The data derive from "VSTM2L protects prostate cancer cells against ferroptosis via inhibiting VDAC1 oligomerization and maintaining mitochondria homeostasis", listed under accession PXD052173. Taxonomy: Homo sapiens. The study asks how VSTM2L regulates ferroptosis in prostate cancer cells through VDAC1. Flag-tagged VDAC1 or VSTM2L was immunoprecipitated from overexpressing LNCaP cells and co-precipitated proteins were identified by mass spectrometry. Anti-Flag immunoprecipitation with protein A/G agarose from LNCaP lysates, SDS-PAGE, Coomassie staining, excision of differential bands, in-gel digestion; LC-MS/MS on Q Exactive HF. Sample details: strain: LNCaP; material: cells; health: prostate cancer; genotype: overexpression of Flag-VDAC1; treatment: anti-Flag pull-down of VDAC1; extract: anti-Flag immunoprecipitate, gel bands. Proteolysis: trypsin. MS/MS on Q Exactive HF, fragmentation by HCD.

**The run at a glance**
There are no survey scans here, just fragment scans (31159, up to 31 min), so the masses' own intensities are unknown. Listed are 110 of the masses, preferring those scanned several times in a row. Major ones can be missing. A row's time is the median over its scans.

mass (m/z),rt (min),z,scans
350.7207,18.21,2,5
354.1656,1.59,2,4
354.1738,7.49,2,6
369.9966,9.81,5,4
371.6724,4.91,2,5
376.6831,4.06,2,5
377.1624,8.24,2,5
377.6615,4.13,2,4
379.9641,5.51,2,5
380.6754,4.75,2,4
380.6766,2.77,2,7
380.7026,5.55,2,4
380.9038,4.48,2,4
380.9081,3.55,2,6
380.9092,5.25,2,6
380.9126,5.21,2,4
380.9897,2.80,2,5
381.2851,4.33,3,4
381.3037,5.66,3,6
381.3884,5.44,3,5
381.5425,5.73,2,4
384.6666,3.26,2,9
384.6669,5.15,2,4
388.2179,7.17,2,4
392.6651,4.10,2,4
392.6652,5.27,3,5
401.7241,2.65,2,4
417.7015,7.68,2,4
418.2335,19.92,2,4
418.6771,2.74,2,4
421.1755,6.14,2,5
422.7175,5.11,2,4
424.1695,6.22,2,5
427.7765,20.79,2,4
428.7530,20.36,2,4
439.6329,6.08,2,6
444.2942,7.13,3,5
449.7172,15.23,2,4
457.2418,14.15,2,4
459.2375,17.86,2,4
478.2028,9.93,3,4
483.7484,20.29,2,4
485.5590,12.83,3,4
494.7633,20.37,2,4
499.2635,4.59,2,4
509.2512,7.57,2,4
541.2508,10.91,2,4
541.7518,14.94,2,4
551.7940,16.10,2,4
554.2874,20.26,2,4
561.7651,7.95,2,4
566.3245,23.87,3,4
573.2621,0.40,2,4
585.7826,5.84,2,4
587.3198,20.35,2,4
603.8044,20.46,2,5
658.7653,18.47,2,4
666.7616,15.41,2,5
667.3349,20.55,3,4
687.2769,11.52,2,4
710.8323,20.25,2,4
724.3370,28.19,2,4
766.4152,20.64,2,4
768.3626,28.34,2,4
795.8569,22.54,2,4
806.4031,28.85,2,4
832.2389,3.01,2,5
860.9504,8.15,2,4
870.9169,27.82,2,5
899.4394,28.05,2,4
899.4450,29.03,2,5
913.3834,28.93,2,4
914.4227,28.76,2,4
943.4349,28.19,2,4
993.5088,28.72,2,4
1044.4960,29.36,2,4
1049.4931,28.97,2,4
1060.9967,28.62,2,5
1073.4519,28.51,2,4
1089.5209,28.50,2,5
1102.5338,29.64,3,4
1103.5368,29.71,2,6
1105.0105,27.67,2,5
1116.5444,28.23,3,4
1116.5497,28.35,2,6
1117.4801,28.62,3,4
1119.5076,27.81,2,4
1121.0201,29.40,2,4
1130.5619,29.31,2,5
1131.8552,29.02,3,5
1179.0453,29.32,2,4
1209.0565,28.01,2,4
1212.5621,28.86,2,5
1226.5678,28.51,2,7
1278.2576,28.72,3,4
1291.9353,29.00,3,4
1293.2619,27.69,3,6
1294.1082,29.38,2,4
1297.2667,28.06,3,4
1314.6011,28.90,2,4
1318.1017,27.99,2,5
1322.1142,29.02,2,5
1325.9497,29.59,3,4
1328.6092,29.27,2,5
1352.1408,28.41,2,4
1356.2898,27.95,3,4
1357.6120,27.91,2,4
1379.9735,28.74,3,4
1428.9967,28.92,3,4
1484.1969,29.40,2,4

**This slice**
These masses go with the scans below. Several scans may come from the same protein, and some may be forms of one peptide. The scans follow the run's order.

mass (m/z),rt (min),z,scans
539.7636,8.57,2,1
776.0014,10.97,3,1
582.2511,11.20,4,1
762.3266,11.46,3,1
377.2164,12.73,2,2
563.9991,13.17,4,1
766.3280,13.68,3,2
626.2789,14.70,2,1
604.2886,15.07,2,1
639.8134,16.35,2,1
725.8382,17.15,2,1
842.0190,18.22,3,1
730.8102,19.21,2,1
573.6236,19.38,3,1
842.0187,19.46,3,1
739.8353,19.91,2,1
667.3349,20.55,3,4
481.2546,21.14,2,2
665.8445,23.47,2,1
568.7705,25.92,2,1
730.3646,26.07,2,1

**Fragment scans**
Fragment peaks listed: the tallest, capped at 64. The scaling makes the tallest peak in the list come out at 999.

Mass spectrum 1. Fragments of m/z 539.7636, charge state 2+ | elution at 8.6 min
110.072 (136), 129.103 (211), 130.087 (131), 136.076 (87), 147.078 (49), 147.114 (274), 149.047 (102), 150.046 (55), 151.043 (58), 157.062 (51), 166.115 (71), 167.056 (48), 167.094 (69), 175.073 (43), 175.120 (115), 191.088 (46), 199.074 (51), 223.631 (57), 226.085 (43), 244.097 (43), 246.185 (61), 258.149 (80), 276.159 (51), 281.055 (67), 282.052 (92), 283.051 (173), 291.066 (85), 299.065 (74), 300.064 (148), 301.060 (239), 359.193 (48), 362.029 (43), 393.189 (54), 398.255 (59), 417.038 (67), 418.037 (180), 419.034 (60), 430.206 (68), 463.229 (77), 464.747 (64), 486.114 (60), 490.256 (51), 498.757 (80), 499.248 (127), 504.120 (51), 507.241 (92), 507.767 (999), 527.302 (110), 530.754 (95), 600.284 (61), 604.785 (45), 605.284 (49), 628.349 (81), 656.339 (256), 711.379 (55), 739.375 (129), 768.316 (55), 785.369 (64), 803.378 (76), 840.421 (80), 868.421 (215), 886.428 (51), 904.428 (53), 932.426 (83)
Assignment: RIQEEM(ox)EK
P(correct): 0.99
Source protein: Unconventional myosin-VI (MYO6, Q9UM54)
Peaks accounted for: 129.10 = y1-H2O+, 130.09 = y1-NH3+, 147.11 = y1+, 258.15 = y2-H2O+, 276.16 = y2+, 359.19 = y3-CH4SO+, 393.19 = b6-H2O++, 398.26 = b3+, 507.77 = precursor-CH4SO++, 527.30 = b4+, 530.75 = precursor-H2O++, 628.35 = a5+, 656.34 = b5+, 739.38 = b6-CH4SO+, 785.37 = b6-H2O+, 803.38 = b6+, 868.42 = b7-CH4SO+, 904.43 = y7-H2O+, 932.43 = b7+

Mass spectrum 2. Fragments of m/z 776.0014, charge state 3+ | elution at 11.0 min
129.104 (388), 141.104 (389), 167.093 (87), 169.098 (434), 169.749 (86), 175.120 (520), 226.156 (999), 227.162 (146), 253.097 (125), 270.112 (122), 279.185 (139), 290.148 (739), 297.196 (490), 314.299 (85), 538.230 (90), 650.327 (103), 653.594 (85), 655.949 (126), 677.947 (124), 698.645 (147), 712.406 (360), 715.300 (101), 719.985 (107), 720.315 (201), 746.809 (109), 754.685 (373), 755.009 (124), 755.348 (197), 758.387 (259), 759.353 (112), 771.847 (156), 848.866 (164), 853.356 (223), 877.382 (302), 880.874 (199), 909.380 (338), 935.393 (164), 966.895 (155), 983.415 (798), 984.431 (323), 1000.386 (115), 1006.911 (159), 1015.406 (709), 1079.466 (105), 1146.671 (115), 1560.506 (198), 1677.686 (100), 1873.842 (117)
Assignment: APKPDGPGGGPGGSH(cam)M(ox)GGNYGDDR
P(correct): 0.30
Alternative assignments: another sequence or form, probability 0.70
Source protein: RNA-binding protein FUS (FUS, P35637), if the peptide is right
Peaks accounted for: 141.10 = a2+, 169.10 = b2+, 175.12 = y1+, 270.11 = PDG internal, 279.19 = b3-H2O+, 290.15 = y2+, 297.20 = b3+, 719.99 = y22+++, 720.32 = y22+++ M+1, 746.81 = y14++, 848.87 = y18-CH4SO++, 853.36 = y8+, 877.38 = y19-CH4SO++, 880.87 = y18++, 909.38 = y19++, 966.90 = y20++, 983.42 = y21-CH4SO++, 1000.39 = y9+, 1006.91 = y21-NH3++, 1015.41 = y21++, 1079.47 = y22++

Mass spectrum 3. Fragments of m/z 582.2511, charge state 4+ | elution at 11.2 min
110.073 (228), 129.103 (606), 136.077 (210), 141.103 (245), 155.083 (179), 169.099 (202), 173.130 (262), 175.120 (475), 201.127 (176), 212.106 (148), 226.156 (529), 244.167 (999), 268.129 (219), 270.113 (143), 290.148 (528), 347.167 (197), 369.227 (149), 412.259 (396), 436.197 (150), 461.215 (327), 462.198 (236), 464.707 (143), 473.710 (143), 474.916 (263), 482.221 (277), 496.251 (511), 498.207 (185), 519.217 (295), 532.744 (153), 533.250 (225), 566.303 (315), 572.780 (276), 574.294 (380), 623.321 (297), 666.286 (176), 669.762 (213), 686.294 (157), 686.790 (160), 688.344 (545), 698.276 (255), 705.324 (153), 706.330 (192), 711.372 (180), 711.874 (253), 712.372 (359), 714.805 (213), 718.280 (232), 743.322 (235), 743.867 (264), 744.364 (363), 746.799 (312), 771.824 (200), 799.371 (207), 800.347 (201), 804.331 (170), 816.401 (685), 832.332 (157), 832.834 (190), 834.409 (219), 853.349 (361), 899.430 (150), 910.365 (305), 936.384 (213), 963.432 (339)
Assignment: APKPDGPGGGPGGSHM(ox)GGNYGD(cam)DR
P(correct): 0.45
Alternative assignments: APKPDGPGGGPGGSH(cam)M(ox)GGNYGDDR, probability 0.10; APKPDGPGGGPGGSHM(ox)GGNYGDD(cam)R, probability 0.10; another sequence or form, probability 0.35
Source protein: RNA-binding protein FUS (FUS, P35637), if the peptide is right
Peaks accounted for under the best match: 110.07 = H immonium, 136.08 = Y immonium, 141.10 = a2+, 169.10 = b2+, 175.12 = y1+, 212.11 = GPG internal, 270.11 = PDG internal, 290.15 = y2+, 436.20 = PGGSH internal, 462.20 = y3+, 498.21 = y14+++, 519.22 = y4+, 566.30 = b6+, 669.76 = y12++, 698.28 = y13++, 714.81 = y14-CH4SO++, 746.80 = y14++, 816.40 = b10-H2O+, 832.33 = y17++, 832.83 = y17++ M+1, 834.41 = b10+, 853.35 = y7+, 910.37 = y8+

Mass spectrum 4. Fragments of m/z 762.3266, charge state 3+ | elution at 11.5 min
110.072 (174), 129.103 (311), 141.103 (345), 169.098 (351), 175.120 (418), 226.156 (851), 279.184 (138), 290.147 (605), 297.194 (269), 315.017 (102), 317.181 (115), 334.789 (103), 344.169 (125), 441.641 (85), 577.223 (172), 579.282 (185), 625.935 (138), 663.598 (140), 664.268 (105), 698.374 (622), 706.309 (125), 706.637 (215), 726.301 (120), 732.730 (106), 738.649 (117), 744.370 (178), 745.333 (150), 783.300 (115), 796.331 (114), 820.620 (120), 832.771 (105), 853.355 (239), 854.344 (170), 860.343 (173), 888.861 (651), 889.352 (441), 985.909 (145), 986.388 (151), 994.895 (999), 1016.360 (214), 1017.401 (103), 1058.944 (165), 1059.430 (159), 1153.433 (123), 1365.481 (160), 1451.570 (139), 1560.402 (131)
Assignment: APKPDGPGGGPGGSHM(diox)GGNYGDDR
P(correct): 0.90
Source protein: RNA-binding protein FUS (FUS, P35637)
Peaks accounted for: 110.07 = H immonium, 141.10 = a2+, 169.10 = b2+, 175.12 = y1+, 226.16 = PK internal, 279.18 = b3-H2O+, 290.15 = y2+, 297.19 = b3+, 577.22 = y10++, 663.60 = y21+++, 726.30 = y14++, 738.65 = y23+++, 745.33 = b17++, 783.30 = y16++, 796.33 = y7+, 853.36 = y8+, 860.34 = y18++, 888.86 = y19++, 985.91 = y21-H2O++, 986.39 = y21-NH3++, 994.90 = y21++, 1058.94 = y22++, 1153.43 = y10+, 1451.57 = y14+

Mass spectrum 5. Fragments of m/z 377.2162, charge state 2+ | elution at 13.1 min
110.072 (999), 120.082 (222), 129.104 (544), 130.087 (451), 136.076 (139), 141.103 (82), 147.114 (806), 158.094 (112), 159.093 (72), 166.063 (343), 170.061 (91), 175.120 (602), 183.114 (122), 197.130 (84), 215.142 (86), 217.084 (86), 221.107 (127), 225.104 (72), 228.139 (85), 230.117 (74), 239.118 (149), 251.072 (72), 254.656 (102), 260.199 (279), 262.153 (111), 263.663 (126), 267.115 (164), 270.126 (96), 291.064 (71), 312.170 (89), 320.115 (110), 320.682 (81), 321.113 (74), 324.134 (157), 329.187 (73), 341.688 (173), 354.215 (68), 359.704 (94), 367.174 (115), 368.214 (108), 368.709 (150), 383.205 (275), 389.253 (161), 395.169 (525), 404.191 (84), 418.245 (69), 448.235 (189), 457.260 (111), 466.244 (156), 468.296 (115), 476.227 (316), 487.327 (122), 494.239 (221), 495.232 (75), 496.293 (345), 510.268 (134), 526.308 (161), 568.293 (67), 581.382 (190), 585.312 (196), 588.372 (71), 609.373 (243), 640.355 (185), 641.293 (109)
Assignment: (fo)-HTGAVLK
P(correct): 0.90
Source protein: Dolichyl-diphosphooligosaccharide--protein glycosyltransferase subunit 1 (RPN1, P04843)
Peaks accounted for: 110.07 = H immonium, 129.10 = y1-H2O+, 130.09 = y1-NH3+, 147.11 = y1+, 166.06 = b1+, 230.12 = TGA internal, 239.12 = a2+, 260.20 = y2+, 267.12 = b2+, 324.13 = b3+, 329.19 = TGAV internal, 367.17 = a4+, 368.21 = precursor-H2O++, 368.71 = precursor-NH3++, 395.17 = b4+, 466.24 = a5+, 476.23 = b5-H2O+, 487.33 = y5+, 494.24 = b5+, 588.37 = y6+

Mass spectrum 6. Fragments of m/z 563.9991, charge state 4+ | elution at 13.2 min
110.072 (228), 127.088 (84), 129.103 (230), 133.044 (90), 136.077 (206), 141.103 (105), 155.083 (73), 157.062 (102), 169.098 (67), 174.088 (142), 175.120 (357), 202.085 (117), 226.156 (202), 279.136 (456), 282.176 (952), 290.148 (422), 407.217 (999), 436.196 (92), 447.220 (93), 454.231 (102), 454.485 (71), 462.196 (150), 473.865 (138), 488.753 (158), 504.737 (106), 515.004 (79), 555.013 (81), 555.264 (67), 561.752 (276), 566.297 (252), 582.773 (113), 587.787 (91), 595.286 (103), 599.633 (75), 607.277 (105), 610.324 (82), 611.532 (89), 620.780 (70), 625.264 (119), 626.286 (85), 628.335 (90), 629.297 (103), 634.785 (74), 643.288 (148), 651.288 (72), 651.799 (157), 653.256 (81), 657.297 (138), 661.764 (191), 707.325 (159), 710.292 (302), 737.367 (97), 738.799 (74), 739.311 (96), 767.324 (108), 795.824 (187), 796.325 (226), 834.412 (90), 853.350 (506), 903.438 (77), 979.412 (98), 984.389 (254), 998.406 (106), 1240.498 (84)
Against scan 4, the neutral mass is about 31.99 Da lighter. Recurring here: scan 4's b2+, y1+, y2+, y7+ and y8+. Moved by the same mass, divided by the ion's charge: scan 4's y14++ to 710.29.
Assignment: APKPDGPGGGPGGSHMGGNYGDDR
P(correct): 0.99
Source protein: RNA-binding protein FUS (FUS, P35637)
Peaks accounted for: 110.07 = H immonium, 136.08 = Y immonium, 141.10 = a2+, 169.10 = b2+, 175.12 = y1+, 202.09 = GGS internal, 290.15 = y2+, 436.20 = PGGSH internal, 462.20 = y4+, 473.87 = y14+++, 566.30 = b6+, 625.26 = y5+, 653.26 = y13-NH3++, 661.76 = y13++, 710.29 = y14++, 738.80 = y15++, 739.31 = y6+, 767.32 = y16++, 795.82 = y17++, 796.33 = y7+, 834.41 = b10+, 853.35 = y8+, 984.39 = y9+

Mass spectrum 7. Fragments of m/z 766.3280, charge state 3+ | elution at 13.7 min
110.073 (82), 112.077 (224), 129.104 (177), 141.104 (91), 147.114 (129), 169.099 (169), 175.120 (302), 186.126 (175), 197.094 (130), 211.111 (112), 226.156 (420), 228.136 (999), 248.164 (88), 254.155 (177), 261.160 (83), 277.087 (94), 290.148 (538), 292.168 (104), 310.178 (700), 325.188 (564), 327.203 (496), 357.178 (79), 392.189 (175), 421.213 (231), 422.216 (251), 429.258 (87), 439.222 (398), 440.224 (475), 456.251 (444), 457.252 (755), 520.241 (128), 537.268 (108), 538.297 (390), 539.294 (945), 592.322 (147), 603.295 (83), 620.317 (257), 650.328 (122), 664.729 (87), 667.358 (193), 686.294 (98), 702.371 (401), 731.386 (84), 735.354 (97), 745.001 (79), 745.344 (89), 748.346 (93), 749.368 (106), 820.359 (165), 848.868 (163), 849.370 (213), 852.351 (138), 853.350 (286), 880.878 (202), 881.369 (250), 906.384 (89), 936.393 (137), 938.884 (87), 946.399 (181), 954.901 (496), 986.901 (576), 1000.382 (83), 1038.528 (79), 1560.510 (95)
Assignment: (fo)-APKPDGPGGGPGGSHM(ox)GGNYGDDR
P(correct): 0.30
Alternative assignments: another sequence or form, probability 0.70
Source protein: RNA-binding protein FUS (FUS, P35637), if the peptide is right
Peaks accounted for: 110.07 = H immonium, 169.10 = a2+, 175.12 = y1+, 197.09 = b2+, 290.15 = y2+, 325.19 = b3+, 520.24 = b5-NH3+, 537.27 = b5+, 745.00 = precursor-CH4SO+++, 852.35 = y18++, 853.35 = y8+, 954.90 = y21-CH4SO++, 986.90 = y21++, 1000.38 = y9+

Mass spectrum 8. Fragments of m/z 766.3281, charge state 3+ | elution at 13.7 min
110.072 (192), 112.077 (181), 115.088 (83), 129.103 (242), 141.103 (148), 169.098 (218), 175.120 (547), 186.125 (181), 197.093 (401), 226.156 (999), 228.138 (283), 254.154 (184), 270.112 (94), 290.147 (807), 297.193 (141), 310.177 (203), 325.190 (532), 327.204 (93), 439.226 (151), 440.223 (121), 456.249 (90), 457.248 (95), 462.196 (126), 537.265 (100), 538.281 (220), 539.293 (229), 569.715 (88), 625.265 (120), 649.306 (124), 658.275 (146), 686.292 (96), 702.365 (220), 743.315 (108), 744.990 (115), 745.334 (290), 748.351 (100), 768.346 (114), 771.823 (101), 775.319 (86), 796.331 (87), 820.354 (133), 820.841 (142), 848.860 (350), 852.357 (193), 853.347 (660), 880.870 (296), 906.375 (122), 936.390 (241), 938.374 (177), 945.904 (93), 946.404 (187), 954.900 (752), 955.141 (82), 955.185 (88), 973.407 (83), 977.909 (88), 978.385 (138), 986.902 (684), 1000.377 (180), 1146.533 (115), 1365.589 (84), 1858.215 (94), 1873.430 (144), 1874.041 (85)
Relative to scan 6, the neutral mass is about 44.00 Da heavier. The peaks in common include scan 6's y1+, y2+, y4+, y5+, y7+ and y8+.
Assignment: (fo)-APKPDGPGGGPGGSHM(ox)GGNYGDDR
P(correct): 0.75
Alternative assignments: APK(fo)PDGPGGGPGGSHM(ox)GGNYGDDR, probability 0.05; another sequence or form, probability 0.20
Source protein: RNA-binding protein FUS (FUS, P35637)
Peaks accounted for under the best match: 110.07 = H immonium, 169.10 = a2+, 175.12 = y1+, 197.09 = b2+, 226.16 = PK internal, 270.11 = PDG internal, 290.15 = y2+, 297.19 = a3+, 325.19 = b3+, 462.20 = y4+, 537.27 = b5+, 625.27 = y5+, 649.31 = b15++, 658.28 = y21+++, 743.32 = y16-CH4SO++, 748.35 = b8+, 775.32 = y16++, 796.33 = y7+, 820.35 = y18-CH4SO++, 848.86 = y19-CH4SO++, 852.36 = y18++, 853.35 = y8+, 880.87 = y19++, 906.38 = y20-CH4SO++, 936.39 = y9-CH4SO+, 938.37 = y20++, 954.90 = y21-CH4SO++, 977.91 = y21-H2O++, 978.39 = y21-NH3++, 986.90 = y21++, 1000.38 = y9+

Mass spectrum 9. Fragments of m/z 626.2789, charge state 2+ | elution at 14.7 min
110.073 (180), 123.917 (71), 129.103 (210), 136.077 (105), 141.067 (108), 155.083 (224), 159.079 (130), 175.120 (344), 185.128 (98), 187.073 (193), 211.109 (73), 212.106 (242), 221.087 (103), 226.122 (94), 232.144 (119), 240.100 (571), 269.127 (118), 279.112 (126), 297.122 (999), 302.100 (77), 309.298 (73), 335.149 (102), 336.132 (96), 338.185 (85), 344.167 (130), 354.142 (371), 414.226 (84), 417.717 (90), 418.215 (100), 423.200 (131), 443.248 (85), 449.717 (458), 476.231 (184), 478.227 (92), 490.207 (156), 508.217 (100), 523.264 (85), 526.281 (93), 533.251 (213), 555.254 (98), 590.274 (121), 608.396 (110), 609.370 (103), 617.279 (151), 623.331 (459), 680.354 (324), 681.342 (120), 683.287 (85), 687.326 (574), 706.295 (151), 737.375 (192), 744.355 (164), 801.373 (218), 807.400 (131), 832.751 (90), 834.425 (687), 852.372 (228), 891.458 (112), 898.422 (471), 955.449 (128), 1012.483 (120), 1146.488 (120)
Assignment: (fo)-GGPGGPGGPGGPM(ox)GR
P(correct): 0.80
Alternative assignments: (fo)-GGPGGPGGPGGP(ox)MGR, probability 0.05
Source protein: RNA-binding protein EWS (EWSR1, Q01844)
Peaks accounted for under the best match: 155.08 = GP internal, 175.12 = y1+, 212.11 = a3+, 232.14 = y2+, 240.10 = b3+, 269.13 = a4+, 279.11 = b4-H2O+, 297.12 = b4+, 336.13 = b5-H2O+, 344.17 = y7++, 354.14 = b5+, 417.72 = y10-CH4SO++, 423.20 = PGGPGG internal, 449.72 = y10++, 476.23 = y4+, 478.23 = y11++, 490.21 = b7-H2O+, 508.22 = b7+, 533.25 = y5+, 590.27 = y6+, 617.28 = precursor-H2O++, 623.33 = y7-CH4SO+, 680.35 = y8-CH4SO+, 687.33 = y7+, 737.38 = y9-CH4SO+, 744.36 = y8+, 801.37 = y9+, 834.43 = y10-CH4SO+, 898.42 = y10+, 955.45 = y11+, 1012.48 = y12+

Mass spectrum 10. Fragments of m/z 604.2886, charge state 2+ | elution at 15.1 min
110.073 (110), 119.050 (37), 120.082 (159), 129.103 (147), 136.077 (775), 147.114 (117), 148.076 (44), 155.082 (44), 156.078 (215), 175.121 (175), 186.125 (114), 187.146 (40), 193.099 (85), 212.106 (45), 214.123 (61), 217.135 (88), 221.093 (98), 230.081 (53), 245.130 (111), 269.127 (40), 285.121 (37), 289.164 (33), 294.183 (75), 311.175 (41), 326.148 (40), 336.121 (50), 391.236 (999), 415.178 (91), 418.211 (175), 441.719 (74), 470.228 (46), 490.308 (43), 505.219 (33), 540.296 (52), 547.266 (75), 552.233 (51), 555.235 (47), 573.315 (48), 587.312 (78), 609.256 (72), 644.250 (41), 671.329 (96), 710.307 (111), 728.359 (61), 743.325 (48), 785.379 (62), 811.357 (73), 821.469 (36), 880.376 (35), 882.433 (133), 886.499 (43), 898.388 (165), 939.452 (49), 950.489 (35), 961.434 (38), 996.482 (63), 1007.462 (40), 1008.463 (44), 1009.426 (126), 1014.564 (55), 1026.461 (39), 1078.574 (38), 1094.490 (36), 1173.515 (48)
Assignment: GGPGGPGGPGGPMGR
P(correct): 0.99
Source protein: RNA-binding protein EWS (EWSR1, Q01844)
Peaks accounted for: 175.12 = y1+, 212.11 = b3+, 269.13 = b4+, 326.15 = b5+, 441.72 = y10++, 470.23 = y11++, 547.27 = y13++, 671.33 = y7+, 728.36 = y8+, 785.38 = y9+, 882.43 = y10+, 939.45 = y11+, 996.48 = y12+

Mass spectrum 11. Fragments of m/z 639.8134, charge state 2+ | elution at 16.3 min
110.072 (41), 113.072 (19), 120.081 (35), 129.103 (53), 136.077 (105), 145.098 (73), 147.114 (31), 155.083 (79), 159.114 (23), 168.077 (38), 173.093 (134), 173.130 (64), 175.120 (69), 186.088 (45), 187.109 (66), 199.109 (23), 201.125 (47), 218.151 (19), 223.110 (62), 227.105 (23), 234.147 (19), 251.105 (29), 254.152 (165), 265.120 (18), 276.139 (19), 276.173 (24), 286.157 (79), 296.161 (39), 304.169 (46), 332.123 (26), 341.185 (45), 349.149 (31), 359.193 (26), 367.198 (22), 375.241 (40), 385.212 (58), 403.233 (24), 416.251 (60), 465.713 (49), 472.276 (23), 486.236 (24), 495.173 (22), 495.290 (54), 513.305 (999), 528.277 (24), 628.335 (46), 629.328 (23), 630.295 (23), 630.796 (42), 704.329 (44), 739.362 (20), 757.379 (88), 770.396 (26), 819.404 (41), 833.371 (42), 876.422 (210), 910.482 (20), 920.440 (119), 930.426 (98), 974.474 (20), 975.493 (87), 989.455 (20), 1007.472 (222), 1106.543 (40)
Assignment: ATVSYEDPPTAK
P(correct): 0.99
Source protein: RNA-binding protein EWS (EWSR1, Q01844)
Peaks accounted for: 129.10 = y1-H2O+, 136.08 = Y immonium, 145.10 = a2+, 147.11 = y1+, 155.08 = b2-H2O+, 159.11 = VS-CO internal, 173.09 = b2+, 187.11 = VS internal, 199.11 = PT internal, 201.13 = y2-NH3+, 218.15 = y2+, 223.11 = SY-CO internal, 251.11 = SY internal, 254.15 = b3-H2O+, 296.16 = PPT internal, 341.19 = b4-H2O+, 359.19 = b4+, 367.20 = PPTA internal, 416.25 = y4+, 495.17 = SYED internal, 495.29 = y5-H2O+, 513.31 = y5+, 628.34 = y6+, 739.36 = y7-H2O+, 757.38 = y7+, 920.44 = y8+, 989.46 = y9-H2O+, 1007.47 = y9+, 1106.54 = y10+

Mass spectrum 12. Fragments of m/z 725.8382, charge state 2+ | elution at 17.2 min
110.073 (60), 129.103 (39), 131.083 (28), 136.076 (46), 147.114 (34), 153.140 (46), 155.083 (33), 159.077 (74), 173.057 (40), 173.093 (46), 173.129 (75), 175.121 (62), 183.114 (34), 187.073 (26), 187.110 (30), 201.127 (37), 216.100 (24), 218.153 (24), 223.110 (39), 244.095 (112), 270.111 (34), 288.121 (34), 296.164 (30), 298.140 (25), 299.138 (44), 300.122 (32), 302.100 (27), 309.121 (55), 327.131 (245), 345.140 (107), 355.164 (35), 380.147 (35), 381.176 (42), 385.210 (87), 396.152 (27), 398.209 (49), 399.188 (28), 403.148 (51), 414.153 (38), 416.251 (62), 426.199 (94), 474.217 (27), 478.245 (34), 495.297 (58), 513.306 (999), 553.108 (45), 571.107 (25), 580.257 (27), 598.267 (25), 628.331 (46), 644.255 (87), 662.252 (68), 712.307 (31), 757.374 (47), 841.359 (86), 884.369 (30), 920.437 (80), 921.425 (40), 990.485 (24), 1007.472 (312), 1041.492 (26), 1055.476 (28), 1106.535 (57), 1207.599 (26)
Compared with scan 11, the neutral mass is about 172.05 Da heavier. The peaks in common include scan 11's y2+, y4+, y5+, y6+, y7+, y8+, y9+ and y10+. Shifted by that mass: scan 11's b2+ to 345.14 (b4+ here).
Assignment: GDATVSYEDPPTAK
P(correct): 0.99
Source protein: RNA-binding protein EWS (EWSR1, Q01844)
Peaks accounted for: 129.10 = y1-H2O+, 136.08 = Y immonium, 147.11 = y1+, 155.08 = AT-H2O internal, 159.08 = DA-CO internal, 173.06 = b2+, 173.09 = AT internal, 187.07 = DA internal, 187.11 = VS internal, 201.13 = y2-NH3+, 216.10 = a3+, 218.15 = y2+, 244.10 = b3+, 270.11 = DAT-H2O internal, 288.12 = DAT internal, 296.16 = PPT internal, 327.13 = b4-H2O+, 345.14 = b4+, 380.15 = SYE internal, 416.25 = y4+, 426.20 = b5-H2O+, 495.30 = y5-H2O+, 513.31 = y5+, 628.33 = y6+, 757.37 = y7+, 920.44 = y8+, 1007.47 = y9+, 1106.54 = y10+, 1207.60 = y11+

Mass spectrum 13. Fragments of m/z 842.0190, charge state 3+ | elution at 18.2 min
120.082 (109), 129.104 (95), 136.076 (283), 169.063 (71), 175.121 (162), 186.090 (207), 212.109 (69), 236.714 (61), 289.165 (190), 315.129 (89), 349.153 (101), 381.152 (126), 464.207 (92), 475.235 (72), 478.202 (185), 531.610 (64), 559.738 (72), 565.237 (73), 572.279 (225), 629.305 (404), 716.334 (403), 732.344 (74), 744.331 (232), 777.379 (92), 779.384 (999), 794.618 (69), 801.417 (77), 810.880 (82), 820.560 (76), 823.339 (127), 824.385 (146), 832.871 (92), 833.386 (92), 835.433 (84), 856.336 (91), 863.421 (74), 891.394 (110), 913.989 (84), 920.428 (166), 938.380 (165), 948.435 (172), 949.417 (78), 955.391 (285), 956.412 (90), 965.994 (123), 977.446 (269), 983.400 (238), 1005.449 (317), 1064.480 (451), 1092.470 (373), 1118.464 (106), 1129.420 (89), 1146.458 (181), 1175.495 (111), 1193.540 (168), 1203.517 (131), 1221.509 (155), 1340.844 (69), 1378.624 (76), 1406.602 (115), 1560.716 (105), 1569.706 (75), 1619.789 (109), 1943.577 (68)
Assignment: QDHPSSM(ox)GVYGQES(fo)GGFSGPGENR
P(correct): 0.60
Alternative assignments: QDHPSSM(ox)GVYGQESGGFS(fo)GPGENR, probability 0.20; another sequence or form, probability 0.20
Source protein: RNA-binding protein EWS (EWSR1, Q01844), if the peptide is right
Peaks accounted for under the best match: 120.08 = F immonium, 136.08 = Y immonium, 175.12 = y1+, 186.09 = GQ internal, 289.17 = y2+, 315.13 = GQE internal, 349.15 = YGQ internal, 381.15 = b3+, 475.24 = y4+, 478.20 = b4+, 559.74 = b10++, 565.24 = b5+, 572.28 = y5+, 629.31 = y6+, 716.33 = y7+, 856.34 = b8+, 863.42 = y8+, 920.43 = y9+, 938.38 = b9-NH3+, 955.39 = b9+, 977.45 = y10+, 1092.47 = y11+, 1118.46 = b10+, 1175.50 = b11+, 1203.52 = y12-H2O+, 1221.51 = y12+, 1406.60 = y14+

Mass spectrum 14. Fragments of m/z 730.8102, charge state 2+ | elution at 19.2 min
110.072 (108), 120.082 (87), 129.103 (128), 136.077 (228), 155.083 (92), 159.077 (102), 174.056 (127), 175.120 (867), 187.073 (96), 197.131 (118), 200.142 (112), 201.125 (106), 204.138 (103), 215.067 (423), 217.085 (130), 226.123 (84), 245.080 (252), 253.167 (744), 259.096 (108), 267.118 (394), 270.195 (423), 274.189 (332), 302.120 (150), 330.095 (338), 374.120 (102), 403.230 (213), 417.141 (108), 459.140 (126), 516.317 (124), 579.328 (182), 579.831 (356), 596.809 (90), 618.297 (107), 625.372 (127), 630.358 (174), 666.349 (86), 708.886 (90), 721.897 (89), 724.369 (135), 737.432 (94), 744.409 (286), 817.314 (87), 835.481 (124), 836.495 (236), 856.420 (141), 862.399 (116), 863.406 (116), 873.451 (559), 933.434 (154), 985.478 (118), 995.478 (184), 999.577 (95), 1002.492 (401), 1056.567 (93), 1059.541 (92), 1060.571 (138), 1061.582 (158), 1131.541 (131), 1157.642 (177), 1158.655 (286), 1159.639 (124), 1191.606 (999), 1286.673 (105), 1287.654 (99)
Assignment: (fo)-GEDEEENNLEVR
P(correct): 0.85
Alternative assignments: another sequence or form, probability 0.15
Source protein: Dolichyl-diphosphooligosaccharide--protein glycosyltransferase subunit 1 (RPN1, P04843)
Peaks accounted for: 175.12 = y1+, 187.07 = a2+, 215.07 = b2+, 274.19 = y2+, 330.10 = b3+, 374.12 = EDE internal, 403.23 = y3+, 459.14 = b4+, 516.32 = y4+, 630.36 = y5+, 744.41 = y6+, 856.42 = y7-NH3+, 873.45 = y7+, 985.48 = y8-NH3+, 1002.49 = y8+, 1131.54 = y9+

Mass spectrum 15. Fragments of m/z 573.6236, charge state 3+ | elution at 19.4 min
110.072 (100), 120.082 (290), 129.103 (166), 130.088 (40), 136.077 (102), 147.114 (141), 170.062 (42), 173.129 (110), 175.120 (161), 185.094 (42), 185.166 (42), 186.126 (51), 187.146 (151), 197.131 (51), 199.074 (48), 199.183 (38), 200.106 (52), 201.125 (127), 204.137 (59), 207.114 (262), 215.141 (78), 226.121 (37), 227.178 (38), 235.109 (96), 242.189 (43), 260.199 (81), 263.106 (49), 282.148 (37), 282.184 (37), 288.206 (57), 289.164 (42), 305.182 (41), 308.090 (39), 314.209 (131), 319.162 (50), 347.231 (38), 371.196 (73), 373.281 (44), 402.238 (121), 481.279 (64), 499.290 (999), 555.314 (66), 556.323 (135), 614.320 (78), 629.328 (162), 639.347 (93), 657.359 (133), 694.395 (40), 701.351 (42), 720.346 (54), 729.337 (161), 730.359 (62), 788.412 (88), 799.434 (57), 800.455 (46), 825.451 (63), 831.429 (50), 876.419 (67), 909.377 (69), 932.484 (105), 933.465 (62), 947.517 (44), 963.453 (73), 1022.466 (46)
Assignment: LKGE(cam)ATVSFDDPPSAK
P(correct): 0.65
Alternative assignments: LK(cam)GEATVSFDDPPSAK, probability 0.05; another sequence or form, probability 0.30
Source protein: RNA-binding protein FUS (FUS, P35637), if the peptide is right
Peaks accounted for under the best match: 120.08 = F immonium, 129.10 = y1-H2O+, 130.09 = y1-NH3+, 147.11 = y1+, 185.09 = PS internal, 186.13 = KG internal, 201.13 = y2-NH3+, 207.11 = SF-CO internal, 235.11 = SF internal, 242.19 = b2+, 263.11 = FD internal, 282.15 = PPS internal, 282.18 = b3-NH3+, 305.18 = y3+, 402.24 = y4+, 481.28 = y5-H2O+, 499.29 = y5+, 556.32 = b5+, 614.32 = y6+, 639.35 = b6-H2O+, 657.36 = b6+, 729.34 = y7+, 825.45 = b8-H2O+, 876.42 = y8+, 963.45 = y9+

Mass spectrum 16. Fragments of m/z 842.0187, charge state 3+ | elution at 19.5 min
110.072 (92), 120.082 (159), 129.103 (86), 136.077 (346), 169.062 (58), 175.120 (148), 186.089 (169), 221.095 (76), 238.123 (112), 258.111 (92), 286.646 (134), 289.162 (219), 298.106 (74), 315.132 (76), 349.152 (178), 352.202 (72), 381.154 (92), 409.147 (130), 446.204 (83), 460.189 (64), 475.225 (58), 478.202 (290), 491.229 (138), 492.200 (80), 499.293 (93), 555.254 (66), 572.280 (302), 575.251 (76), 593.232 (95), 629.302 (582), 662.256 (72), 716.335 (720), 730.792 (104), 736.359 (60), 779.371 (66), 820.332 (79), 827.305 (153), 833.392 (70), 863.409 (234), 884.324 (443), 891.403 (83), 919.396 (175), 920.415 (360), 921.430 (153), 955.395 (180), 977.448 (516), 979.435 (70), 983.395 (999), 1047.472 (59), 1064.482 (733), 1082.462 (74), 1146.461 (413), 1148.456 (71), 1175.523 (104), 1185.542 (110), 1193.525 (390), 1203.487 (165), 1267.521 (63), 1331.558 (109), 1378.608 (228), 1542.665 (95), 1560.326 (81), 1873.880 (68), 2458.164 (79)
Assignment: (fo)-QDHPSSM(ox)GVYGQESGGFSGPGENR
P(correct): 0.90
Source protein: RNA-binding protein EWS (EWSR1, Q01844)
Peaks accounted for: 110.07 = H immonium, 120.08 = F immonium, 136.08 = Y immonium, 175.12 = y1+, 186.09 = GQ internal, 221.10 = YG internal, 258.11 = QE internal, 286.65 = y5++, 289.16 = y2+, 315.13 = GQE internal, 349.15 = YGQ internal, 381.15 = a3+, 409.15 = b3+, 475.23 = y4+, 492.20 = b9++, 555.25 = y5-NH3+, 572.28 = y5+, 575.25 = PSSM(ox)GV internal, 593.23 = b5+, 629.30 = y6+, 662.26 = b6-H2O+, 716.34 = y7+, 730.79 = b13++, 820.33 = b8-CH4SO+, 827.31 = b7+, 863.41 = y8+, 884.32 = b8+, 919.40 = b9-CH4SO+, 920.42 = y9+, 955.40 = a9+, 977.45 = y10+, 983.40 = b9+, 1064.48 = y11+, 1082.46 = b10-CH4SO+, 1146.46 = b10+, 1175.52 = y12-H2O+, 1193.53 = y12+, 1203.49 = b11+, 1331.56 = b12+, 1378.61 = y14+

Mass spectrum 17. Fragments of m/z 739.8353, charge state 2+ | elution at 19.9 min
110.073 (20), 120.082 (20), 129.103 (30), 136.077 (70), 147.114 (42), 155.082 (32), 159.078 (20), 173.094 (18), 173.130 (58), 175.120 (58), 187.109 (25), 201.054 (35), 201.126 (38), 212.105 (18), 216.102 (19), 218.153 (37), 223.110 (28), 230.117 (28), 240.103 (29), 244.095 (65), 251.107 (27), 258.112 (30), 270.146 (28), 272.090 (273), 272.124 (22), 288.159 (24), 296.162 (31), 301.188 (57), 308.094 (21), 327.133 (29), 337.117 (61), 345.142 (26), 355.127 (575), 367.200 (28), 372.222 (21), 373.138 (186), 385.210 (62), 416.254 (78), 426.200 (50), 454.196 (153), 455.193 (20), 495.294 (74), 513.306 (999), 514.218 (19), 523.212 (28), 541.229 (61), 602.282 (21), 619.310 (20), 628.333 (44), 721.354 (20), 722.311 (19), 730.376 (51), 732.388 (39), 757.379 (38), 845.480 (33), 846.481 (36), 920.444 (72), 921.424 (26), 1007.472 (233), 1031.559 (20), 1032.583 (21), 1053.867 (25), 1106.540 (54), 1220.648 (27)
Relative to scan 12, the neutral mass is about 27.99 Da heavier. Recurring here: scan 12's y2+, y4+, y5+, y6+, y7+, y8+, y9+ and y10+. Shifted by that mass: scan 12's b2+ to 201.05, b3+ to 272.09, b4+ to 373.14.
Assignment: (fo)-GDATVSYEDPPTAK
P(correct): 0.90
Source protein: RNA-binding protein EWS (EWSR1, Q01844)
Peaks accounted for: 129.10 = y1-H2O+, 136.08 = Y immonium, 147.11 = y1+, 155.08 = AT-H2O internal, 173.09 = AT internal, 187.11 = VS internal, 201.05 = b2+, 201.13 = y2-NH3+, 218.15 = y2+, 223.11 = SY-CO internal, 244.10 = a3+, 251.11 = SY internal, 270.15 = PTA internal, 272.09 = b3+, 288.16 = TVS internal, 296.16 = PPT internal, 301.19 = y3-H2O+, 345.14 = a4+, 355.13 = b4-H2O+, 367.20 = PPTA internal, 373.14 = b4+, 416.25 = y4+, 454.20 = b5-H2O+, 495.29 = y5-H2O+, 513.31 = y5+, 541.23 = b6-H2O+, 628.33 = y6+, 722.31 = b7+, 757.38 = y7+, 920.44 = y8+, 1007.47 = y9+, 1106.54 = y10+

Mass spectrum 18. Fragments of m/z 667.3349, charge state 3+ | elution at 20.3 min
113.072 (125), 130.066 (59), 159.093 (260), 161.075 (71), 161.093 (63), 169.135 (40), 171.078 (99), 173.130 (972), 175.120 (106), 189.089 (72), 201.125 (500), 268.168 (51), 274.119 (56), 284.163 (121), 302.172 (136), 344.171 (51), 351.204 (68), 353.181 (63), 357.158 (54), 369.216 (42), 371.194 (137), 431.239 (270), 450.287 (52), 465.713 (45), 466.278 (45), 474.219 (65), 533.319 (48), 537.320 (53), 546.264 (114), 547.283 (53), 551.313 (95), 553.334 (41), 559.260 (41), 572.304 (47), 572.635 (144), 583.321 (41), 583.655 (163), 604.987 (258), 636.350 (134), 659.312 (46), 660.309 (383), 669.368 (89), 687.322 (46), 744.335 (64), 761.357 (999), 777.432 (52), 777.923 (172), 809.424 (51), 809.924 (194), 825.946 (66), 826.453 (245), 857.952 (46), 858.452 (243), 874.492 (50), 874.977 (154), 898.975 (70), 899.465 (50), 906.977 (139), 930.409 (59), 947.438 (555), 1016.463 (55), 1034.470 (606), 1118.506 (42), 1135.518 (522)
Assignment: GMPPPLR(me2)GGPGGPGGPGGPM(ox)GR
P(correct): 0.15
Alternative assignments: GMPPPLR(me2)GGPGGPGGP(ox)GGPMGR, probability 0.15; another sequence or form, probability 0.70
Source protein: RNA-binding protein EWS (EWSR1, Q01844), if the peptide is right
Peaks accounted for under the best match: 161.08 = a2+, 175.12 = y1+, 344.17 = y7++, 572.30 = y19+++, 687.32 = y7+, 744.34 = y8+, 777.43 = b7+, 809.42 = y18++, 825.95 = y19-CH4SO++, 857.95 = y19++

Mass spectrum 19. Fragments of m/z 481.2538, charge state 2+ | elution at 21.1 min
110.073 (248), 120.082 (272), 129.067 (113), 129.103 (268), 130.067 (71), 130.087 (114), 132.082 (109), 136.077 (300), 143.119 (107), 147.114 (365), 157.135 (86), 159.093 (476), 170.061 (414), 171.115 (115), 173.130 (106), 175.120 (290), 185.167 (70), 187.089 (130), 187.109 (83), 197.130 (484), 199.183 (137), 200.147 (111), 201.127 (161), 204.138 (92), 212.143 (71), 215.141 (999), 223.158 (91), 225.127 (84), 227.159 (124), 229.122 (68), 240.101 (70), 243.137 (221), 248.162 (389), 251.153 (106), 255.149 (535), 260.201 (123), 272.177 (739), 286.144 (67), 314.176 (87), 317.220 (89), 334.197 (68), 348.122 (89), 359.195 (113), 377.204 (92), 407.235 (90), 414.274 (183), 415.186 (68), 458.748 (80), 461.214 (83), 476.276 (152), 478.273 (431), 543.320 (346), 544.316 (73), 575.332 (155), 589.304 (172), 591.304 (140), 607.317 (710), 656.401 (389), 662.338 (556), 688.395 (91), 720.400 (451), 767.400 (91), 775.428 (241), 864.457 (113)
Assignment: WIADVETK
P(correct): 0.99
Source protein: E3 ISG15--protein ligase HERC5 (HERC5, Q9UII4)
Peaks accounted for: 129.10 = y1-H2O+, 130.09 = y1-NH3+, 147.11 = y1+, 159.09 = W immonium, 248.16 = y2+, 272.18 = a2+, 286.14 = ADV internal, 359.20 = y3-H2O+, 377.20 = y3+, 415.19 = ADVE internal, 476.28 = y4+, 591.30 = y5+, 662.34 = y6+, 775.43 = y7+

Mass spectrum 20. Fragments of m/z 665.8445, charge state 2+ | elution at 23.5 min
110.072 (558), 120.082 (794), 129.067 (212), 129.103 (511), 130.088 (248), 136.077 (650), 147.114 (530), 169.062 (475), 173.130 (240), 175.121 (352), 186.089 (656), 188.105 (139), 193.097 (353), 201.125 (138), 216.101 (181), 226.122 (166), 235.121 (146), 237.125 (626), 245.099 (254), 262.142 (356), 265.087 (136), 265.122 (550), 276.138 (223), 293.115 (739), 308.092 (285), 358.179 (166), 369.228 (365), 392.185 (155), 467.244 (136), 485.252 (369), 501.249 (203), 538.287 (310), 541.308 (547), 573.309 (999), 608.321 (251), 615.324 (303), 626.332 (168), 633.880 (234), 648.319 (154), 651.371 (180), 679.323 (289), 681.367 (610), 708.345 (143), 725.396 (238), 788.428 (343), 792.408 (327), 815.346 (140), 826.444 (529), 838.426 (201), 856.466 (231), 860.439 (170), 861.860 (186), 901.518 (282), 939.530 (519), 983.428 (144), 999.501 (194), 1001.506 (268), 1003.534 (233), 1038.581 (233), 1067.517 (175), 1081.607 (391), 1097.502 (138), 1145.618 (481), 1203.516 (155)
Assignment: GQPM(ox)IHIYLDK
P(correct): 0.95
Alternative assignments: GQP(ox)MIHIYLDK, probability 0.05
Source protein: RNA-binding protein EWS (EWSR1, Q01844)
Peaks accounted for under the best match: 110.07 = H immonium, 129.10 = y1-H2O+, 130.09 = y1-NH3+, 136.08 = Y immonium, 147.11 = y1+, 169.06 = b2-NH3+, 186.09 = b2+, 262.14 = y2+, 358.18 = PM(ox)I internal, 392.19 = YLD internal, 538.29 = y4+, 541.31 = y9-CH4SO++, 573.31 = y9++, 651.37 = y5+, 788.43 = y6+, 901.52 = y7+, 1081.61 = y9-CH4SO+, 1145.62 = y9+

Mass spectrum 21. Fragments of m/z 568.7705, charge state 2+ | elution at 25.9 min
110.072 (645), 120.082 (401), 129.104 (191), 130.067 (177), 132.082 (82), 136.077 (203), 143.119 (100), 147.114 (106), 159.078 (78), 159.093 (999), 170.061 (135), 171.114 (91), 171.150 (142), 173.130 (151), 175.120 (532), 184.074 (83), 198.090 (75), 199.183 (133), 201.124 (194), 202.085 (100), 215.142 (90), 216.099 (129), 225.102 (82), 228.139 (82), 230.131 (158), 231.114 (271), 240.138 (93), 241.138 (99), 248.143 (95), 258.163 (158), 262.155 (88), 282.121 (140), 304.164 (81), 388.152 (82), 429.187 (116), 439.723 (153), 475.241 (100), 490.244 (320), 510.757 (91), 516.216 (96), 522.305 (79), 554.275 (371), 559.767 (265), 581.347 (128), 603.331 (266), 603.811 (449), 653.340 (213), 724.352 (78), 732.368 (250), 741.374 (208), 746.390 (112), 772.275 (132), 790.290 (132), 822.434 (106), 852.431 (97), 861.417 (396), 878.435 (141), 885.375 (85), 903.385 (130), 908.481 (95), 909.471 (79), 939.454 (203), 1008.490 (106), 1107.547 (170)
Assignment: QFEEIWER
P(correct): 0.99
Source protein: Unconventional myosin-VI (MYO6, Q9UM54)
Peaks accounted for: 120.08 = F immonium, 159.09 = W immonium, 175.12 = y1+, 248.14 = a2+, 304.16 = y2+, 388.15 = b3-NH3+, 490.24 = y3+, 516.22 = b4-H2O+, 559.77 = precursor-H2O++, 603.33 = y4+, 732.37 = y5+, 861.42 = y6+, 1008.49 = y7+

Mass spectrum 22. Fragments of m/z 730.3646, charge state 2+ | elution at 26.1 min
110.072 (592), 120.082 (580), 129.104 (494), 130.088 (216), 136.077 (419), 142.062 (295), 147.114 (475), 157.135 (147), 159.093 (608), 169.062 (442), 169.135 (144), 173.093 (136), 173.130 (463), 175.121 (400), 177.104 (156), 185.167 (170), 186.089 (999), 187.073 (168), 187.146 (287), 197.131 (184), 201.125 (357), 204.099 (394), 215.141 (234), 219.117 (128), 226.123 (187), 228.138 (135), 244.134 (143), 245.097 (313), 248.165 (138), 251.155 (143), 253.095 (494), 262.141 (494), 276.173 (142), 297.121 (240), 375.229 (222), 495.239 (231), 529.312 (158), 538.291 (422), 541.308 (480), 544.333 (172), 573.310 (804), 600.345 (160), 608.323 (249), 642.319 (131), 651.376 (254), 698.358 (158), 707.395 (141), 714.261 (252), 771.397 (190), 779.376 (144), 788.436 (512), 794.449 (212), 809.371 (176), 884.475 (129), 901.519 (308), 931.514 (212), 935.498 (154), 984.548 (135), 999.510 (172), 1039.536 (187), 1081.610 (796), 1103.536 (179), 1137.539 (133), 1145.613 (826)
Compared with scan 20, the neutral mass is about 129.04 Da heavier. Shared peaks include scan 20's y1+, y2+, y4+, y5+, y6+, y7+, y9+ and y9++.
Assignment: (fo)-TGQPM(ox)IHIYLDK
P(correct): 0.70
Alternative assignments: T(fo)GQPM(ox)IHIYLDK, probability 0.05; (fo)-TGQP(ox)MIHIYLDK, probability 0.05; another sequence or form, probability 0.20
Source protein: RNA-binding protein EWS (EWSR1, Q01844)
Peaks accounted for under the best match: 110.07 = H immonium, 129.10 = y1-H2O+, 130.09 = y1-NH3+, 136.08 = Y immonium, 147.11 = y1+, 169.06 = b2-H2O+, 187.07 = b2+, 244.13 = y2-H2O+, 262.14 = y2+, 297.12 = b3-H2O+, 375.23 = y3+, 495.24 = PM(ox)IH internal, 538.29 = y4+, 541.31 = y9-CH4SO++, 573.31 = y9++, 651.38 = y5+, 771.40 = PM(ox)IHIY internal, 788.44 = y6+, 809.37 = b7+, 901.52 = y7+, 1081.61 = y9-CH4SO+, 1145.61 = y9+

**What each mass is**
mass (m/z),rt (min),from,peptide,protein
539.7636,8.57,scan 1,RIQEEM(ox)EK,MYO6
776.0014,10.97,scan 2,APKPDGPGGGPGGSH(cam)M(ox)GGNYGDDR (only a guess),"FUS, if the peptide is right"
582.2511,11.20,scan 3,APKPDGPGGGPGGSHM(ox)GGNYGD(cam)DR (only a guess),"FUS, if the peptide is right"
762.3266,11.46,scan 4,APKPDGPGGGPGGSHM(diox)GGNYGDDR,FUS
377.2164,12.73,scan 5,(fo)-HTGAVLK,RPN1
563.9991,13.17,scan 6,APKPDGPGGGPGGSHMGGNYGDDR,FUS
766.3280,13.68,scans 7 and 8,(fo)-APKPDGPGGGPGGSHM(ox)GGNYGDDR (site uncertain),FUS
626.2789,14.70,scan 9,(fo)-GGPGGPGGPGGPM(ox)GR (site uncertain),EWSR1
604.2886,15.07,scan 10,GGPGGPGGPGGPMGR,EWSR1
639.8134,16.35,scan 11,ATVSYEDPPTAK,EWSR1
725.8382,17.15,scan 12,GDATVSYEDPPTAK,EWSR1
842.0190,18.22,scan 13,QDHPSSM(ox)GVYGQES(fo)GGFSGPGENR (uncertain),"EWSR1, if the peptide is right"
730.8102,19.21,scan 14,(fo)-GEDEEENNLEVR,RPN1
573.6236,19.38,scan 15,LKGE(cam)ATVSFDDPPSAK (uncertain),"FUS, if the peptide is right"
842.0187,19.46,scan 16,(fo)-QDHPSSM(ox)GVYGQESGGFSGPGENR,EWSR1
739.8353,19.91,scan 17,(fo)-GDATVSYEDPPTAK,EWSR1
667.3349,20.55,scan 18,GMPPPLR(me2)GGPGGPGGPGGPM(ox)GR (only a guess),"EWSR1, if the peptide is right"
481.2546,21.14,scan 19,WIADVETK,HERC5
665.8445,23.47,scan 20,GQPM(ox)IHIYLDK (site uncertain),EWSR1
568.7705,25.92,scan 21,QFEEIWER,MYO6
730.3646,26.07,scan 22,(fo)-TGQPM(ox)IHIYLDK (site uncertain),EWSR1

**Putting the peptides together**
- Scans 1 and 21: 2 peptides of Unconventional myosin-VI (MYO6, Q9UM54). These scans cover residues 928-935 and 1257-1264 of its 1294 residues.
- Scans 5 and 14: 2 peptides of Dolichyl-diphosphooligosaccharide--protein glycosyltransferase subunit 1 (RPN1, P04843). These scans cover residues 90-101 and 252-258 of its 607 residues.
- Scans 9, 10, 11, 12, 16, 17, 20 and 22: 6 peptides of RNA-binding protein EWS (EWSR1, Q01844). These scans cover residues 269-292, 393-404, 411-424 and 472-486 of its 656 residues. Scans 13 and 18 may belong here too.